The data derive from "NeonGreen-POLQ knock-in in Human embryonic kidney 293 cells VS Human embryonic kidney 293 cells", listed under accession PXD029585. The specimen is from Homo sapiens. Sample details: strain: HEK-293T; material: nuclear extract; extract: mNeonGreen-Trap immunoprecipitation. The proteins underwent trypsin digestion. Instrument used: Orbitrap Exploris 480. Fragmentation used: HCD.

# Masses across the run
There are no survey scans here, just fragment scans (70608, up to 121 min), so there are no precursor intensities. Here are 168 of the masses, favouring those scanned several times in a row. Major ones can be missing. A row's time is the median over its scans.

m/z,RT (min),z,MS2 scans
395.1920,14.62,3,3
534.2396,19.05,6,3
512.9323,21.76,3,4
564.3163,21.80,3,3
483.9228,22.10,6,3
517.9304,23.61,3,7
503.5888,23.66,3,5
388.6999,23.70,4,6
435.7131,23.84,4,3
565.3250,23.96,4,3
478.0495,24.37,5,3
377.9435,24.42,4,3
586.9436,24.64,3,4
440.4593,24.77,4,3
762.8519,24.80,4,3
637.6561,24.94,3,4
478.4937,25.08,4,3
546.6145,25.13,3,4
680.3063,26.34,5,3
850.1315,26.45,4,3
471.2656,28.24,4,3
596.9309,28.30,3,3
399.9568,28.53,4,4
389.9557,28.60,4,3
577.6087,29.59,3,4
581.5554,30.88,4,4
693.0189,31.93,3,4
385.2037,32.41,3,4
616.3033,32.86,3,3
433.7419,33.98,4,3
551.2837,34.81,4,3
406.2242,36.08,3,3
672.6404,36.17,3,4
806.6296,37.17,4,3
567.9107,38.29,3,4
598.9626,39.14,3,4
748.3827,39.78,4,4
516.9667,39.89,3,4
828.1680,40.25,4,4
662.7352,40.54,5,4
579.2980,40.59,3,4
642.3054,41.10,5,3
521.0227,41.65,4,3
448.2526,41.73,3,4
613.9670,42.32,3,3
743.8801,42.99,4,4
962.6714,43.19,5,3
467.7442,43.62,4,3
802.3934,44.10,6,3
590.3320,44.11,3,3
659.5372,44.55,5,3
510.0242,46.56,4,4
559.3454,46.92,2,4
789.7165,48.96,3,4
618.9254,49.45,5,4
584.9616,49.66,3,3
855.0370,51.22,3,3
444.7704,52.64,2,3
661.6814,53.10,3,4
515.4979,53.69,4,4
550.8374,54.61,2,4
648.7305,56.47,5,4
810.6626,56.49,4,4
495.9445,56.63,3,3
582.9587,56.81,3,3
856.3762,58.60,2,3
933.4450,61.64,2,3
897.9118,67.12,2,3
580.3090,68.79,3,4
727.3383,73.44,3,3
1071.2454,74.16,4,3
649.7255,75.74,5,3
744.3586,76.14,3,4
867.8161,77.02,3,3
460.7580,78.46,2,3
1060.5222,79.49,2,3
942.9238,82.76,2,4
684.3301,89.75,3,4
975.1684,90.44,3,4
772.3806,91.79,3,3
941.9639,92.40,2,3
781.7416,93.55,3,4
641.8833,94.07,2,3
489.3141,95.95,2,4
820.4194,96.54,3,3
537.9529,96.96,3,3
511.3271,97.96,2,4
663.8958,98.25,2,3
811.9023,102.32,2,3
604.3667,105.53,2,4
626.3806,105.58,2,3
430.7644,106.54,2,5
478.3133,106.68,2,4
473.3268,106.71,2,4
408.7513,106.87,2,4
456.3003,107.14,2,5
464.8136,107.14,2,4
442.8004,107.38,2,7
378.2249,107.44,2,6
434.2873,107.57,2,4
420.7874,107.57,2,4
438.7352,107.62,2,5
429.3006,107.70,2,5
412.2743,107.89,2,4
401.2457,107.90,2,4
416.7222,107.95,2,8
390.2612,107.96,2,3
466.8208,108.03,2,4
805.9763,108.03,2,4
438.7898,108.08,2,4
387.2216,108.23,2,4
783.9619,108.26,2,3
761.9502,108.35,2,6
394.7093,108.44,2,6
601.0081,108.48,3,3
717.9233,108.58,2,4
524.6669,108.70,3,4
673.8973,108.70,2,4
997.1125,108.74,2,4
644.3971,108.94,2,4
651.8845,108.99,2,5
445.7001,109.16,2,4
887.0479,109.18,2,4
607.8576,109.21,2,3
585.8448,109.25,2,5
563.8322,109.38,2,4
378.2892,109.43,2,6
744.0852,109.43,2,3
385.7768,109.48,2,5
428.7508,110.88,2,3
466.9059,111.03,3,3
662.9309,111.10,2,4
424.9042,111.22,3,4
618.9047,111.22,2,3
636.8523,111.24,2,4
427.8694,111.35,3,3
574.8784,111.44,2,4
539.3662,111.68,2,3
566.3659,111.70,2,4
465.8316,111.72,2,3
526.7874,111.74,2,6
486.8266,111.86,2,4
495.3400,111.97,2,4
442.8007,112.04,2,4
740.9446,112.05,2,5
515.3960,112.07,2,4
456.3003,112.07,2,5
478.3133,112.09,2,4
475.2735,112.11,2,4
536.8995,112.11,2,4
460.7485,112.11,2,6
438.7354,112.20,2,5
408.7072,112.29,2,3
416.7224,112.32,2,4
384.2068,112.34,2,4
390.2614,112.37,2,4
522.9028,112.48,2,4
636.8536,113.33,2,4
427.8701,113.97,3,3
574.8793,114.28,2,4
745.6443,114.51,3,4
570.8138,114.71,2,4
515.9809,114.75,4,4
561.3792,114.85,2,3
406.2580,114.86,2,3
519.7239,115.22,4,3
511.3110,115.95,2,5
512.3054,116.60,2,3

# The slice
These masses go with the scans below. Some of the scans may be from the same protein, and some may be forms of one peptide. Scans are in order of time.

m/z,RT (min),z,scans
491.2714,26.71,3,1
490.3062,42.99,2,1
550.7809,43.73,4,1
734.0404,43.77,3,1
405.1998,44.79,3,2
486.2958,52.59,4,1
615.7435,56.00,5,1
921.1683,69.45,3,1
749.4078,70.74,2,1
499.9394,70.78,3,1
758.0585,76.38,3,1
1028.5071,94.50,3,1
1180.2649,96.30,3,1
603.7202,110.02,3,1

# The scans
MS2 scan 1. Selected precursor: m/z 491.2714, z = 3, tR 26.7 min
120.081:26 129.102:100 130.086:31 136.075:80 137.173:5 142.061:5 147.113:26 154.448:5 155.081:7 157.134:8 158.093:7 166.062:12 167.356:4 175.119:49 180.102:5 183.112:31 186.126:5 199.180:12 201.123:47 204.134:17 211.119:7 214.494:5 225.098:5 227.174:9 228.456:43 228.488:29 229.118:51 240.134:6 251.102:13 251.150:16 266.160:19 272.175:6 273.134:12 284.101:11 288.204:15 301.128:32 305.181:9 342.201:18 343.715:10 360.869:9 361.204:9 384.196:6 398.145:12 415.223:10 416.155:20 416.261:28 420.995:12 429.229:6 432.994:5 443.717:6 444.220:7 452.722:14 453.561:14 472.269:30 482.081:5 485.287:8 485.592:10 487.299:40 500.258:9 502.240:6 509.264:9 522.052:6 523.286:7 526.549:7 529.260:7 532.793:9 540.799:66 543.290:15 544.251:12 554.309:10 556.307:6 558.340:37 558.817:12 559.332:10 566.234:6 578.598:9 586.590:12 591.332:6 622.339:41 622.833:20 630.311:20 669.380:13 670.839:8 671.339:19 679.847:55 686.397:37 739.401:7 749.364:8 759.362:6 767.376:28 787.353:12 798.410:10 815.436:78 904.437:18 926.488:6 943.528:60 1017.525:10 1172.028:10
Sequences that fit:
1) LDLIIHHSTHTGK (99%)
Peak assignments: 129.102 y1-H2O; 229.118 b2; 201.123 a2; 130.086 y1-NH3; 767.376 y7; 147.113 y1; 342.201 b3; 904.437 y8; 204.134 y2; 543.290 y5; 452.722 y8(2+); 485.592 prec-NH3(3+); 1017.525 y9; 500.258 y9-H2O(2+); 305.181 y3; 509.264 y9(2+); 749.364 y7-H2O; 444.220 y8-H2O(2+) isotope; 443.717 y8-H2O(2+); 384.196 y7(2+)
Probably co-isolated: LDYHKEQAAQLR (3+, m/z 491.26): 175.119 y1; 288.204 y2; 416.261 y3; 487.299 y4; 686.397 y6; 815.436 y7; 943.528 y8

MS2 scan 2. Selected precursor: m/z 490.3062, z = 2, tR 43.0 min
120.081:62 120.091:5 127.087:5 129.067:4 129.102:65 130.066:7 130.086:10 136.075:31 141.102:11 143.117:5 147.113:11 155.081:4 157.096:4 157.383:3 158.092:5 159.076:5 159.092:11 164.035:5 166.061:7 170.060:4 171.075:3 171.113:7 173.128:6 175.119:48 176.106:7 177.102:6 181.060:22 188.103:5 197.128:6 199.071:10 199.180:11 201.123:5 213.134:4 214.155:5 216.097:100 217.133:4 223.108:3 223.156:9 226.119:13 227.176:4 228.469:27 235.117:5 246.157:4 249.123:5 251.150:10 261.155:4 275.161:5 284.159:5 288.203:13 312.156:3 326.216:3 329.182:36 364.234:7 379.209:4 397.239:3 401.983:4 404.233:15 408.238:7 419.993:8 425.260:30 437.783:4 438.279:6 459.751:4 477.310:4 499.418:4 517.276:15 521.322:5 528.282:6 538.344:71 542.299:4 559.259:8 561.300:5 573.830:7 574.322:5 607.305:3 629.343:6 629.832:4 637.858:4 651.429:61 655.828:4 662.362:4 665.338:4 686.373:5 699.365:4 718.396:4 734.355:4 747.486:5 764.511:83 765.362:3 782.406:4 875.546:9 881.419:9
Sequences that fit:
1) SQLIIHLR (99%)
Peak assignments: 216.097 b2; 764.511 y6; 538.344 y4; 651.429 y5; 175.119 y1; 329.182 b3; 425.260 y3; 288.203 y2; 199.180 internal LI-CO; 199.071 b2-NH3; 251.150 internal IH; 223.156 internal IH-CO; 875.546 y7-NH3; 408.238 y3-NH3; 364.234 internal IIH; 438.279 y7-NH3(2+); 158.092 y1-NH3; 747.486 y6-NH3; 188.103 a2; 521.322 y4-NH3; 227.176 internal LI; 312.156 b3-NH3; 326.216 y5(2+)

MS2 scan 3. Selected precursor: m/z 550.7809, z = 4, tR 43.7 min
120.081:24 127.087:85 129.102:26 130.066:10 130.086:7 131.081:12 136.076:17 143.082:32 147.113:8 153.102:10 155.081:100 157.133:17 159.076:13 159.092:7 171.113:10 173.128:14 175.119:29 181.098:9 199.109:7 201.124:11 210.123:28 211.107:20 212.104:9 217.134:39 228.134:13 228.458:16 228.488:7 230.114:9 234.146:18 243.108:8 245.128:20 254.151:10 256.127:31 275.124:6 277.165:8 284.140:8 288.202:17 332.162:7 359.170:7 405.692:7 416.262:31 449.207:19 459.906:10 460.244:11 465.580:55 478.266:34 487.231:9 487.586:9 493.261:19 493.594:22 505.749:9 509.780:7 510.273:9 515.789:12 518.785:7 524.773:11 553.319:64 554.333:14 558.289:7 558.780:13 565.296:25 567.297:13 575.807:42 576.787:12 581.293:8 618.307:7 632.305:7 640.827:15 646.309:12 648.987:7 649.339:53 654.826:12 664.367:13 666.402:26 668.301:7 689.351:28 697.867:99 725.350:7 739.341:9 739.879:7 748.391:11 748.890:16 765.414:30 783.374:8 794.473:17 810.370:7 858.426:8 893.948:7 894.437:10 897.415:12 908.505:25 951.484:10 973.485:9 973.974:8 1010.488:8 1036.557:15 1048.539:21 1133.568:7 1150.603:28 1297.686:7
Sequences that fit:
1) AALSAAAAHHHNPWTVSPFSK (99%)
Peak assignments: 478.266 y4; 143.082 b2; 765.414 y7; 129.102 y1-H2O; 565.296 y5; 120.081 imm. F; 1048.539 y9; 234.146 y2; 664.367 y6; 576.787 b12(2+); 524.773 y9(2+); 748.391 y7-NH3; 951.484 y8; 858.426 y15(2+); 147.113 y1; 130.086 y1-NH3; 159.092 imm. W; 648.987 y18(3+); 893.948 y16(2+)
Probably co-isolated: GPTPFNQNQLHQLR (3+, m/z 550.62): 155.081 b2; 175.119 y1; 256.127 b3; 288.202 y2; 416.262 y3; 553.319 y4; 666.402 y5; 908.505 y7; 1150.603 y9

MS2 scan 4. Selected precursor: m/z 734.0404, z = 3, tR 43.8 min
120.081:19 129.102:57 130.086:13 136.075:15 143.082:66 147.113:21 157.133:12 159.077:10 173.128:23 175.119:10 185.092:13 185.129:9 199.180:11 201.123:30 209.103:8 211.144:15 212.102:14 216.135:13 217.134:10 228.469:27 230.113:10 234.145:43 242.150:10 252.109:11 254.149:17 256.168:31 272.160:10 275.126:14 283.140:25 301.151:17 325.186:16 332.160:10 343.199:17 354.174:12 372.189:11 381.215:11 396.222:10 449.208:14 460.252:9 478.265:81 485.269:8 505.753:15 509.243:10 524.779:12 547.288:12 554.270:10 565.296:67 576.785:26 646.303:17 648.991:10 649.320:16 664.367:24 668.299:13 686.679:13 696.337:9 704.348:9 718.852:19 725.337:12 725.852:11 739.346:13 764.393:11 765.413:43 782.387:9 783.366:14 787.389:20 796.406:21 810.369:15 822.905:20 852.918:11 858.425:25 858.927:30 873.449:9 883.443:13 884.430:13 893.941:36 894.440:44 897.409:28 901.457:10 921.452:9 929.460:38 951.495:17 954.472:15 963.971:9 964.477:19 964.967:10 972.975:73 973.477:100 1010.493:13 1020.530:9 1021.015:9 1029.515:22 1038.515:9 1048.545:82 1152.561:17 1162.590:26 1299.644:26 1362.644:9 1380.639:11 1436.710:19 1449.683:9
Same neutral mass as scan 3, in a different charge state and at about the same time. Recurring here: that scan's y6, y7, y8, y9, y9(2+), y15(2+), y16(2+) and y18(3+).
Sequences that fit:
1) AALSAAAAHHHNPWTVSPFSK (99%)
Peak assignments: 973.477 y18(2+) isotope; 1048.545 y9; 478.265 y4; 972.975 y18(2+); 565.296 y5; 143.082 b2; 129.102 y1-H2O; 894.440 y16(2+) isotope; 765.413 y7; 234.145 y2; 929.460 y17(2+); 893.941 y16(2+); 256.168 b3; 858.927 y15(2+) isotope; 201.123 internal LS; 1162.590 y10; 576.785 b12(2+); 1299.644 y11; 858.425 y15(2+); 664.367 y6; 173.128 internal LS-CO; 1029.515 y19(2+); 147.113 y1; 787.389 y13(2+); 822.905 y14(2+); 964.477 y18-NH3(2+); 120.081 imm. F; 718.852 y12(2+); 1436.710 y12; 254.149 internal ALS-H2O; 1152.561 b12; 951.495 y8; 301.151 internal SAAA; 343.199 b4; 649.320 y18(3+) isotope; 325.186 b4-H2O; 275.126 internal HH; 212.102 internal NP; 883.443 b10-H2O; 216.135 y2-H2O; 130.086 y1-NH3; 686.679 y19(3+); 185.092 internal SP; 524.779 y9(2+); 547.288 y5-H2O; 157.133 internal AL-CO; 764.393 b9; 852.918 b17-H2O(2+); 252.109 internal HN; 381.215 y3; 648.991 y18(3+); 396.222 b5-H2O; 332.160 internal SPF; 230.113 internal SAA; 272.160 internal ALS; 901.457 b10; 159.077 internal SA; 1021.015 y19-NH3(2+); 1038.515 b11; 963.971 y18-H2O(2+); 460.252 y4-H2O; 185.129 internal AL; 485.269 b6; 209.103 internal AH

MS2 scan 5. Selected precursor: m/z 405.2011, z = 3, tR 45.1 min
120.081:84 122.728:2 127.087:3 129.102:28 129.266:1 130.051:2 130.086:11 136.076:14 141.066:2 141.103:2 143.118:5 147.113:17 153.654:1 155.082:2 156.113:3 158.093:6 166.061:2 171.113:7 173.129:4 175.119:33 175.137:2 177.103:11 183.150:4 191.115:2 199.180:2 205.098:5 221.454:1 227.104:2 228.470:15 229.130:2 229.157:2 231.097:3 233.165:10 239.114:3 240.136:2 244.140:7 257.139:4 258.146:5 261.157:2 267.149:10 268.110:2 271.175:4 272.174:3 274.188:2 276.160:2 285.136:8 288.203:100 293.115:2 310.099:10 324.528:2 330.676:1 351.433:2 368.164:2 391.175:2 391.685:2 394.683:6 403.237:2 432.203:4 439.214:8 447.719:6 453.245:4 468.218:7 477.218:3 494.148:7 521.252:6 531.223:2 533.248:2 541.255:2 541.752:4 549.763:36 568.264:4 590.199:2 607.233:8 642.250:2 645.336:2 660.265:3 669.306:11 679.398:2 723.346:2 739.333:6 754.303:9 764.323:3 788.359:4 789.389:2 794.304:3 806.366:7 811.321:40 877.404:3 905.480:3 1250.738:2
Sequences that fit:
1) LFFHTEYEK (99%)
Peak assignments: 120.081 imm. F; 129.102 y1-H2O; 147.113 y1; 136.076 imm. Y; 669.306 y5; 130.086 y1-NH3; 233.165 a2; 439.214 y3; 806.366 y6; 468.218 y7-H2O(2+); 394.683 y6-H2O(2+); 258.146 y2-H2O; 568.264 y4; 541.752 y8-H2O(2+); 432.203 internal FFH; 788.359 y6-H2O; 477.218 y7(2+); 276.160 y2; 261.157 b2; 533.248 internal FFHT

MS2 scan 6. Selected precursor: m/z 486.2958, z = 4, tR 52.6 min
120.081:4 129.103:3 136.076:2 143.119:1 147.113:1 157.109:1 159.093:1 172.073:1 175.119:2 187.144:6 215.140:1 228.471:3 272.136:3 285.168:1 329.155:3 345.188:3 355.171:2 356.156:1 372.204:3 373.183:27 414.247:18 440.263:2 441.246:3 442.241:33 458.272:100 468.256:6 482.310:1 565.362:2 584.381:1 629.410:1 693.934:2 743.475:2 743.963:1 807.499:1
Sequences that fit:
1) TLNGAVEKPRPLALPLPR (90%)
Peak assignments: 187.144 a2; 693.934 y12(2+); 565.362 y10(2+); 175.119 y1; 743.475 y13(2+); 482.310 y4; 215.140 b2; 157.109 y1-H2O; 807.499 y15(2+); 629.410 y11(2+)

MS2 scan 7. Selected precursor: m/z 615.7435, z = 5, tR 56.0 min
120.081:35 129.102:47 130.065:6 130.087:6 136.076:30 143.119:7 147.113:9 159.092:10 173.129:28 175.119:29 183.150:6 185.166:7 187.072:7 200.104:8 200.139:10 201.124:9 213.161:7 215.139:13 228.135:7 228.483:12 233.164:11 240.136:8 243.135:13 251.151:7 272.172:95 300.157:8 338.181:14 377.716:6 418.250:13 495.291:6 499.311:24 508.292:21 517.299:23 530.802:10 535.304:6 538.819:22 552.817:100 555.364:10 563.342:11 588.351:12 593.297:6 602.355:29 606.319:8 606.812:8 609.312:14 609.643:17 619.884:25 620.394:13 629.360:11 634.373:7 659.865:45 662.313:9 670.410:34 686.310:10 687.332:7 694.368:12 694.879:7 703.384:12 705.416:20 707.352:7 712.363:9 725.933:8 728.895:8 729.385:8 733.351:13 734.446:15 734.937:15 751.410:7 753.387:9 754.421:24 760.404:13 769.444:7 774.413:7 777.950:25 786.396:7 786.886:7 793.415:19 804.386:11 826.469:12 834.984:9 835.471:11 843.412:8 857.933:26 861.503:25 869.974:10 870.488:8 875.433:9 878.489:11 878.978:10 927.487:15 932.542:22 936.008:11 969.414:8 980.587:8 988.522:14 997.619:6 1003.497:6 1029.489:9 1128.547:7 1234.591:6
Sequences that fit:
1) RGRPPSIAPTAVDSNSQTLQPITLELRR isolated at M+1 (99%)
Peak assignments: 552.817 b11(2+); 659.865 b13(2+); 670.410 y11(2+); 175.119 y1; 602.355 b12(2+); 619.884 y10(2+); 777.950 y13(2+); 499.311 y8(2+); 517.299 b10(2+); 932.542 b9; 508.292 b10-H2O(2+); 927.487 y16-NH3(2+); 734.446 y12(2+); 760.404 b15(2+); 418.250 b8(2+); 694.368 b14-H2O(2+); 703.384 b14(2+); 826.469 y14-NH3(2+); 936.008 y16(2+); 563.342 y9(2+); 878.489 y15(2+); 869.974 y15-NH3(2+); 834.984 y14(2+); 725.933 y12-NH3(2+); 980.587 y8-NH3; 769.444 y13-NH3(2+); 751.410 b15-H2O(2+); 694.879 b14-NH3(2+); 997.619 y8

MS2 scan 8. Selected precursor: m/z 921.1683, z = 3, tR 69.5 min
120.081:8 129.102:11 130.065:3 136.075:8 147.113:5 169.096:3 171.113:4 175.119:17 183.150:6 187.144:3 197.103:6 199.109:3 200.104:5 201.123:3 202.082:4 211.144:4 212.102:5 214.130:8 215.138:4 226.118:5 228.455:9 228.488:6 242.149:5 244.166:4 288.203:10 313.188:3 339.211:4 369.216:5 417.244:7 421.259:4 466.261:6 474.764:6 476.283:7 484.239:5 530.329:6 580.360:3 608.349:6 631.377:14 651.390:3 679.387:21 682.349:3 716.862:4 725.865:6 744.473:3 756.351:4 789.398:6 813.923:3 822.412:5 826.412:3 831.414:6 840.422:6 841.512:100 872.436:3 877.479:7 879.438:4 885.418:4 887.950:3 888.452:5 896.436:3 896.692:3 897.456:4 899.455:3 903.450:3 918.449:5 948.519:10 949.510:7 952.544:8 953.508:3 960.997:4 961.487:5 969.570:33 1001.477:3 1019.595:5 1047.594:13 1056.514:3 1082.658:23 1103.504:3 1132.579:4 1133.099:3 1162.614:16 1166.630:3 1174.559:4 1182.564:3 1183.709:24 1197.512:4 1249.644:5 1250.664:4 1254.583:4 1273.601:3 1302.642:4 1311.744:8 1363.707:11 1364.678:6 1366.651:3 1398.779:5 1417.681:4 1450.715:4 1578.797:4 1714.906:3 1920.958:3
Sequences that fit:
1) GRPPSIAPTAVDSNSQTLQPITLELR (99%)
Peak assignments: 841.512 y7; 969.570 y8; 1183.709 y10; 1082.658 y9; 679.387 b7; 175.119 y1; 1162.614 b12; 631.377 y5; 1047.594 b11; 1363.707 b14; 948.519 b10; 288.203 y2; 952.544 y8-NH3; 214.130 b2; 1311.744 y11; 877.479 b9; 476.283 y8-H2O(2+); 417.244 y3; 831.414 b17-H2O(2+); 530.329 y4; 840.422 b17(2+); 183.150 internal PI-CO; 608.349 b6; 725.865 b15(2+); 474.764 b10(2+); 466.261 b10-NH3(2+); 197.103 b2-NH3; 226.118 internal QP; 1398.779 y12; 1019.595 a11; 888.452 b18-NH3(2+); 1249.644 b13; 484.239 internal PTAVD; 242.149 internal LQ; 1578.797 b16; 421.259 y7(2+); 211.144 internal PI; 202.082 internal SN; 1450.715 b15; 215.138 internal TL; 960.997 b19(2+); 716.862 b15-H2O(2+); 171.113 internal AV; 199.109 internal PT; 187.144 internal TL-CO; 201.123 internal SI; 1920.958 b19; 887.950 b18-H2O(2+); 169.096 internal AP; 651.390 a7; 682.349 b14(2+); 1714.906 y15; 744.473 y6

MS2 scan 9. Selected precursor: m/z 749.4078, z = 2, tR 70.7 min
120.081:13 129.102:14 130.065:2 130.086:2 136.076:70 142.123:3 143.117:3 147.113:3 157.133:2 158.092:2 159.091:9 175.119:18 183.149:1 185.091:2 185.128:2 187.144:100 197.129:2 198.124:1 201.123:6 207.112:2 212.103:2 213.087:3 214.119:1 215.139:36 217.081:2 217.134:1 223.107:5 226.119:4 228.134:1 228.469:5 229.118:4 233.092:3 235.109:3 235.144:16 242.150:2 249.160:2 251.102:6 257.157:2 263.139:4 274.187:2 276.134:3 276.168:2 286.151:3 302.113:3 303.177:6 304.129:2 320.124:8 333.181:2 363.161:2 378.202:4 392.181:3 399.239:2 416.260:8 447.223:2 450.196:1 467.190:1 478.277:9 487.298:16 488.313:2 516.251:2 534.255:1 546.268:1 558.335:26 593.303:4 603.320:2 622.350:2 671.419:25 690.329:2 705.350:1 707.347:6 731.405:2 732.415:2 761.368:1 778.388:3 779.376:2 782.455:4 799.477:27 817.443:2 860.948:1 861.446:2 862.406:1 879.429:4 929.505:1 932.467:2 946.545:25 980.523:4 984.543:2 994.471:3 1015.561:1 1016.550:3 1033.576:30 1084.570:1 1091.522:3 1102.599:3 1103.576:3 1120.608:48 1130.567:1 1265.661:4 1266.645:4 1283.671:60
Sequences that fit:
1) TIYSSFQLAALQR (99%)
Peak assignments: 187.144 a2; 136.076 imm. Y; 1283.671 y11; 1120.608 y10; 215.139 b2; 1033.576 y9; 799.477 y7; 558.335 y5; 671.419 y6; 946.545 y8; 175.119 y1; 487.298 y4; 120.081 imm. F; 416.260 y3; 303.177 y2; 251.102 internal YS; 223.107 internal YS-CO; 378.202 b3; 1266.645 y11-NH3; 782.455 y7-NH3; 1265.661 y11-H2O; 1103.576 y10-NH3; 286.151 y2-NH3; 1102.599 y10-H2O; 235.109 internal SF; 233.092 internal YS-H2O; 276.134 internal FQ; 1016.550 y9-NH3; 207.112 internal SF-CO; 242.150 internal QL; 158.092 y1-NH3; 185.128 internal LA; 197.129 b2-H2O; 157.133 internal LA-CO; 447.223 b4-H2O; 534.255 b5-H2O; 450.196 internal SSFQ; 1015.561 y9-H2O

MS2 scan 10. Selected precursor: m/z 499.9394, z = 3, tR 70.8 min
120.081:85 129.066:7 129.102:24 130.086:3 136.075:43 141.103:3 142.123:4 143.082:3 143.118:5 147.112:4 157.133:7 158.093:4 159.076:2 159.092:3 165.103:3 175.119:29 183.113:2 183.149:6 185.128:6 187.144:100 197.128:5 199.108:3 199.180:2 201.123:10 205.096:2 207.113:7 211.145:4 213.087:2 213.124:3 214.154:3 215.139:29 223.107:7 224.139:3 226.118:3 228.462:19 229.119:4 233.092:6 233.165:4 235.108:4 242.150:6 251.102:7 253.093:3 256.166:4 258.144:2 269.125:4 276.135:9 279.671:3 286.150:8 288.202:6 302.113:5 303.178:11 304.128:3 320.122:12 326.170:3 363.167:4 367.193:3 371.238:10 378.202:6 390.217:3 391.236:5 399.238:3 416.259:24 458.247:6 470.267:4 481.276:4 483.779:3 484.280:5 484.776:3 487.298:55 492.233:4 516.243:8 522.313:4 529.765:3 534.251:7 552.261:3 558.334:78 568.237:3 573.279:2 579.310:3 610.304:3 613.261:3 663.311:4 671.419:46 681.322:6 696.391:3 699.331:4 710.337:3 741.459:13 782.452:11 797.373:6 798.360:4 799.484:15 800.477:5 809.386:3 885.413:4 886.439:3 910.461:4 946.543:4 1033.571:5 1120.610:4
Same neutral mass as scan 9, at another charge and at about the same time. Shared peaks include that scan's y3, y4, y5, y6, y7, y8, y9 and y10.
Sequences that fit:
1) TIYSSFQLAALQR (99%)
Peak assignments: 187.144 a2; 120.081 imm. F; 558.334 y5; 487.298 y4; 671.419 y6; 136.075 imm. Y; 175.119 y1; 215.139 b2; 416.259 y3; 799.484 y7; 303.178 y2; 782.452 y7-NH3; 276.135 internal FQ; 286.150 y2-NH3; 534.251 b5-H2O; 207.113 internal SF-CO; 157.133 internal LA-CO; 251.102 internal YS; 223.107 internal YS-CO; 185.128 internal LA; 233.092 internal YS-H2O; 242.150 internal QL; 378.202 b3; 681.322 b6-H2O; 1033.571 y9; 197.128 b2-H2O; 235.108 internal SF; 158.093 y1-NH3; 256.166 internal LAA; 946.543 y8; 1120.610 y10; 699.331 b6; 363.167 internal SFQ; 470.267 y4-NH3; 214.154 internal QL-CO; 399.238 y3-NH3; 552.261 b5; 143.082 internal AA; 279.671 y5(2+); 809.386 b7-H2O

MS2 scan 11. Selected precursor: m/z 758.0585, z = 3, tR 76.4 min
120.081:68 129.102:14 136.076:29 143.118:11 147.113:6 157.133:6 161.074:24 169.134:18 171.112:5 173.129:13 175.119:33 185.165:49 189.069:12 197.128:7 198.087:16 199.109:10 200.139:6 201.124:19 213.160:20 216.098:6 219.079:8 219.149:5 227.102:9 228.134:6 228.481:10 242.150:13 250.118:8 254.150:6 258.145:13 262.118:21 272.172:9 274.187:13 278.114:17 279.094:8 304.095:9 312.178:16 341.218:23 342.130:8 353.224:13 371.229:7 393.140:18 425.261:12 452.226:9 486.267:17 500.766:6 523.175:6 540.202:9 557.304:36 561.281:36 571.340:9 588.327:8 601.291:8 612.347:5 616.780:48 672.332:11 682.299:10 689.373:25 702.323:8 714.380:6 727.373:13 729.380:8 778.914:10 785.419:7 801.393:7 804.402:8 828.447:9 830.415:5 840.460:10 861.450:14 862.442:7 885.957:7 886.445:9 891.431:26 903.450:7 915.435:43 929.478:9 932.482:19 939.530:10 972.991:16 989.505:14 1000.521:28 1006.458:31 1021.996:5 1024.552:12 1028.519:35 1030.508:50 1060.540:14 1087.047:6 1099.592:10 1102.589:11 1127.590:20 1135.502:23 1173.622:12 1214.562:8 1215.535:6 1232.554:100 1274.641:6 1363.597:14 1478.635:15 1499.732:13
Sequences that fit:
1) VIDSSDVVVQVLDARDPMGTR (99%)
Peak assignments: 1030.508 y19(2+); 185.165 a2; 561.281 y5; 175.119 y1; 213.160 b2; 972.991 y18(2+); 778.914 y14(2+); 929.478 y17(2+); 452.226 y8(2+); 828.447 y15(2+); 729.380 y13(2+); 903.450 y8; 885.957 y16(2+); 1087.047 y20(2+); 1021.996 y19-NH3(2+)
Probably co-isolated: GMDIERVNIVFNYDMPEDSDTYLHR (4+, m/z 758.10): 189.069 b2; 304.095 b3; 312.178 y2; 425.261 y3; 588.327 y4; 689.373 y5; 702.323 b6; 801.393 b7; 804.402 y6; 891.431 y7; 915.435 b8; 1006.458 y8; 1028.519 b9; 1127.590 b10; 1135.502 y9; 1232.554 y10; 1363.597 y11

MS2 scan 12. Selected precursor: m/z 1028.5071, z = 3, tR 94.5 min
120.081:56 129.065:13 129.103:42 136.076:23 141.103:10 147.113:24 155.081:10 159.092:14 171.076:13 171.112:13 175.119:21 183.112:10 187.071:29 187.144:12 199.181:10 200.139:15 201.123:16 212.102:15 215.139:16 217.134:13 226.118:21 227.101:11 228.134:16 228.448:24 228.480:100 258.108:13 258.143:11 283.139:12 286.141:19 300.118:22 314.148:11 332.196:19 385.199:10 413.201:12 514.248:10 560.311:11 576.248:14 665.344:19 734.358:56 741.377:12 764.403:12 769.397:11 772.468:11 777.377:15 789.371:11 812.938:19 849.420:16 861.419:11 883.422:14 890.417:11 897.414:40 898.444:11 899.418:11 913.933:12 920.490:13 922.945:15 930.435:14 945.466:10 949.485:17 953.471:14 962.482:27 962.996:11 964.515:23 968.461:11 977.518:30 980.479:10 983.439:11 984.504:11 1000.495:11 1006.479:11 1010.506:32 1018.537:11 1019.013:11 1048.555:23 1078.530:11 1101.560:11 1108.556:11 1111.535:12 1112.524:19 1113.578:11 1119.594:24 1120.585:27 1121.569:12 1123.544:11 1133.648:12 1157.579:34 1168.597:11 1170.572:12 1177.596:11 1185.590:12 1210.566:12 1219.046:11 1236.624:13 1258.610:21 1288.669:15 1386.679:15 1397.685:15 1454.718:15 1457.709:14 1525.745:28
Sequences that fit:
1) IGTFERFISGSMAGATAQTFIYPMEVMK (90%)
Peak assignments: 734.358 y6; 120.081 imm. F; 129.103 y1-H2O; 897.414 y7; 1157.579 y9; 1010.506 y8; 1525.745 b15; 147.113 y1; 964.515 b8; 136.076 imm. Y; 1258.610 y10; 849.420 b17(2+); 1397.685 b13; 1454.718 b14; 1386.679 y11; 1457.709 y12; 171.112 b2; 258.143 internal ISG; 1177.596 b11-H2O

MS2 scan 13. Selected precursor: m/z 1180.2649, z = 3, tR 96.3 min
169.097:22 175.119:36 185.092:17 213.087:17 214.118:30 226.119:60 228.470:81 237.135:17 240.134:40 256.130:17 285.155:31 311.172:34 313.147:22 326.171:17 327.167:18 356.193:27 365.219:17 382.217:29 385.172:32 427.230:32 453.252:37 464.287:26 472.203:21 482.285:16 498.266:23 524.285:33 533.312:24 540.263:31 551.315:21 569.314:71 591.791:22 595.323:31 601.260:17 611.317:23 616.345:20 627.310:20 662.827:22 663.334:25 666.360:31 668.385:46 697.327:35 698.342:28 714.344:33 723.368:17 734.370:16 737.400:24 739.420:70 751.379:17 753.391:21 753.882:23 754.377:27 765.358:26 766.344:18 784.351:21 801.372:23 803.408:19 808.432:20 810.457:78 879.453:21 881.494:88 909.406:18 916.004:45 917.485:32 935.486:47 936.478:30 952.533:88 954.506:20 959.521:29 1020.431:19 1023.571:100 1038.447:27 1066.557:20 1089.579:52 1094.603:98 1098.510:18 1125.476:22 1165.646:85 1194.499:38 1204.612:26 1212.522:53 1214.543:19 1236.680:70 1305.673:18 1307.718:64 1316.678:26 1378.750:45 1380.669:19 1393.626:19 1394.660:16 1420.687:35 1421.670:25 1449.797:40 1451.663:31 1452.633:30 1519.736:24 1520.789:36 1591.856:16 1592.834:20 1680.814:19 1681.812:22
Sequences that fit:
1) LSTNGTHEILDPDLVVSDLVDTDPLQDTLSSTK (90%)
Peak assignments: 1089.579 y10; 1420.687 y13; 697.327 b13(2+); 1204.612 y11; 1519.736 y14; 753.882 b14(2+); 879.453 y8; 1066.557 b10; 803.408 b15(2+); 1305.673 y12; 751.379 y7; 734.370 y7-NH3

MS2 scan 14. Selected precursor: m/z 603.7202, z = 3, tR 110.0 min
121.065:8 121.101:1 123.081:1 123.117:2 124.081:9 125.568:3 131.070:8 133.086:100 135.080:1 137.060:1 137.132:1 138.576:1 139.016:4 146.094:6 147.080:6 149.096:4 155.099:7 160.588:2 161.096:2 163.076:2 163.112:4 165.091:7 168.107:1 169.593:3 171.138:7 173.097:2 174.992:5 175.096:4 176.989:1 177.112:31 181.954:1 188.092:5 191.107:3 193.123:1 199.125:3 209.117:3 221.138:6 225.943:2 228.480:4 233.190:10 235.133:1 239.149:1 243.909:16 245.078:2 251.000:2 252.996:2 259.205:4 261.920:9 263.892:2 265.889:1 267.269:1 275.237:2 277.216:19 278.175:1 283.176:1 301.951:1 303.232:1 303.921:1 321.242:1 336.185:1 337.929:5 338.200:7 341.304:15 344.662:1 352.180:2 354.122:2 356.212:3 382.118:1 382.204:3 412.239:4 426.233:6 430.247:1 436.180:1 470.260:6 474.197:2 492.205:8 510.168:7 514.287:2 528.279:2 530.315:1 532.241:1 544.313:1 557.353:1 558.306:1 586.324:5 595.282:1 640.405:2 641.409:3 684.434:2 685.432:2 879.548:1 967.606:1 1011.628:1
Sequences that fit: unidentified

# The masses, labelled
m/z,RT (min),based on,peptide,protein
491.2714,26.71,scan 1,LDLIIHHSTHTGK,ZNF182
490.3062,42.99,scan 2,SQLIIHLR,ZNF182
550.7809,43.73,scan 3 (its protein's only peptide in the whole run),AALSAAAAHHHNPWTVSPFSK,GATA2 (rests on one peptide)
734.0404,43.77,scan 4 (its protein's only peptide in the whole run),AALSAAAAHHHNPWTVSPFSK,GATA2 (rests on one peptide)
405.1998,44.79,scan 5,LFFHTEYEK,ZNF182
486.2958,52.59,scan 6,TLNGAVEKPRPLALPLPR,PHF20
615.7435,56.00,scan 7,RGRPPSIAPTAVDSNSQTLQPITLELRR isolated at M+1,PHF20
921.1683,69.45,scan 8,GRPPSIAPTAVDSNSQTLQPITLELR,PHF20
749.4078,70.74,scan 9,TIYSSFQLAALQR,DLX2 (or a close relative)
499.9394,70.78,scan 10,TIYSSFQLAALQR,DLX2 (or a close relative)
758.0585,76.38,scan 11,VIDSSDVVVQVLDARDPMGTR,GNL2
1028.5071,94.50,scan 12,IGTFERFISGSMAGATAQTFIYPMEVMK,SLC25A24
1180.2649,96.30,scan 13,LSTNGTHEILDPDLVVSDLVDTDPLQDTLSSTK,PHF20
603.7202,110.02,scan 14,unknown,-

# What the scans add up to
- Scans 1, 2 and 5: 3 peptides of Zinc finger protein 182 (ZNF182, P17025). These scans cover residues 190-198, 275-282 and 359-371 of its 639 residues.
- Scans 6, 7, 8 and 13: 4 peptides of PHD finger protein 20 (PHF20, Q9BVI0). These scans cover residues 260-287, 331-363 and 811-828 of its 1012 residues.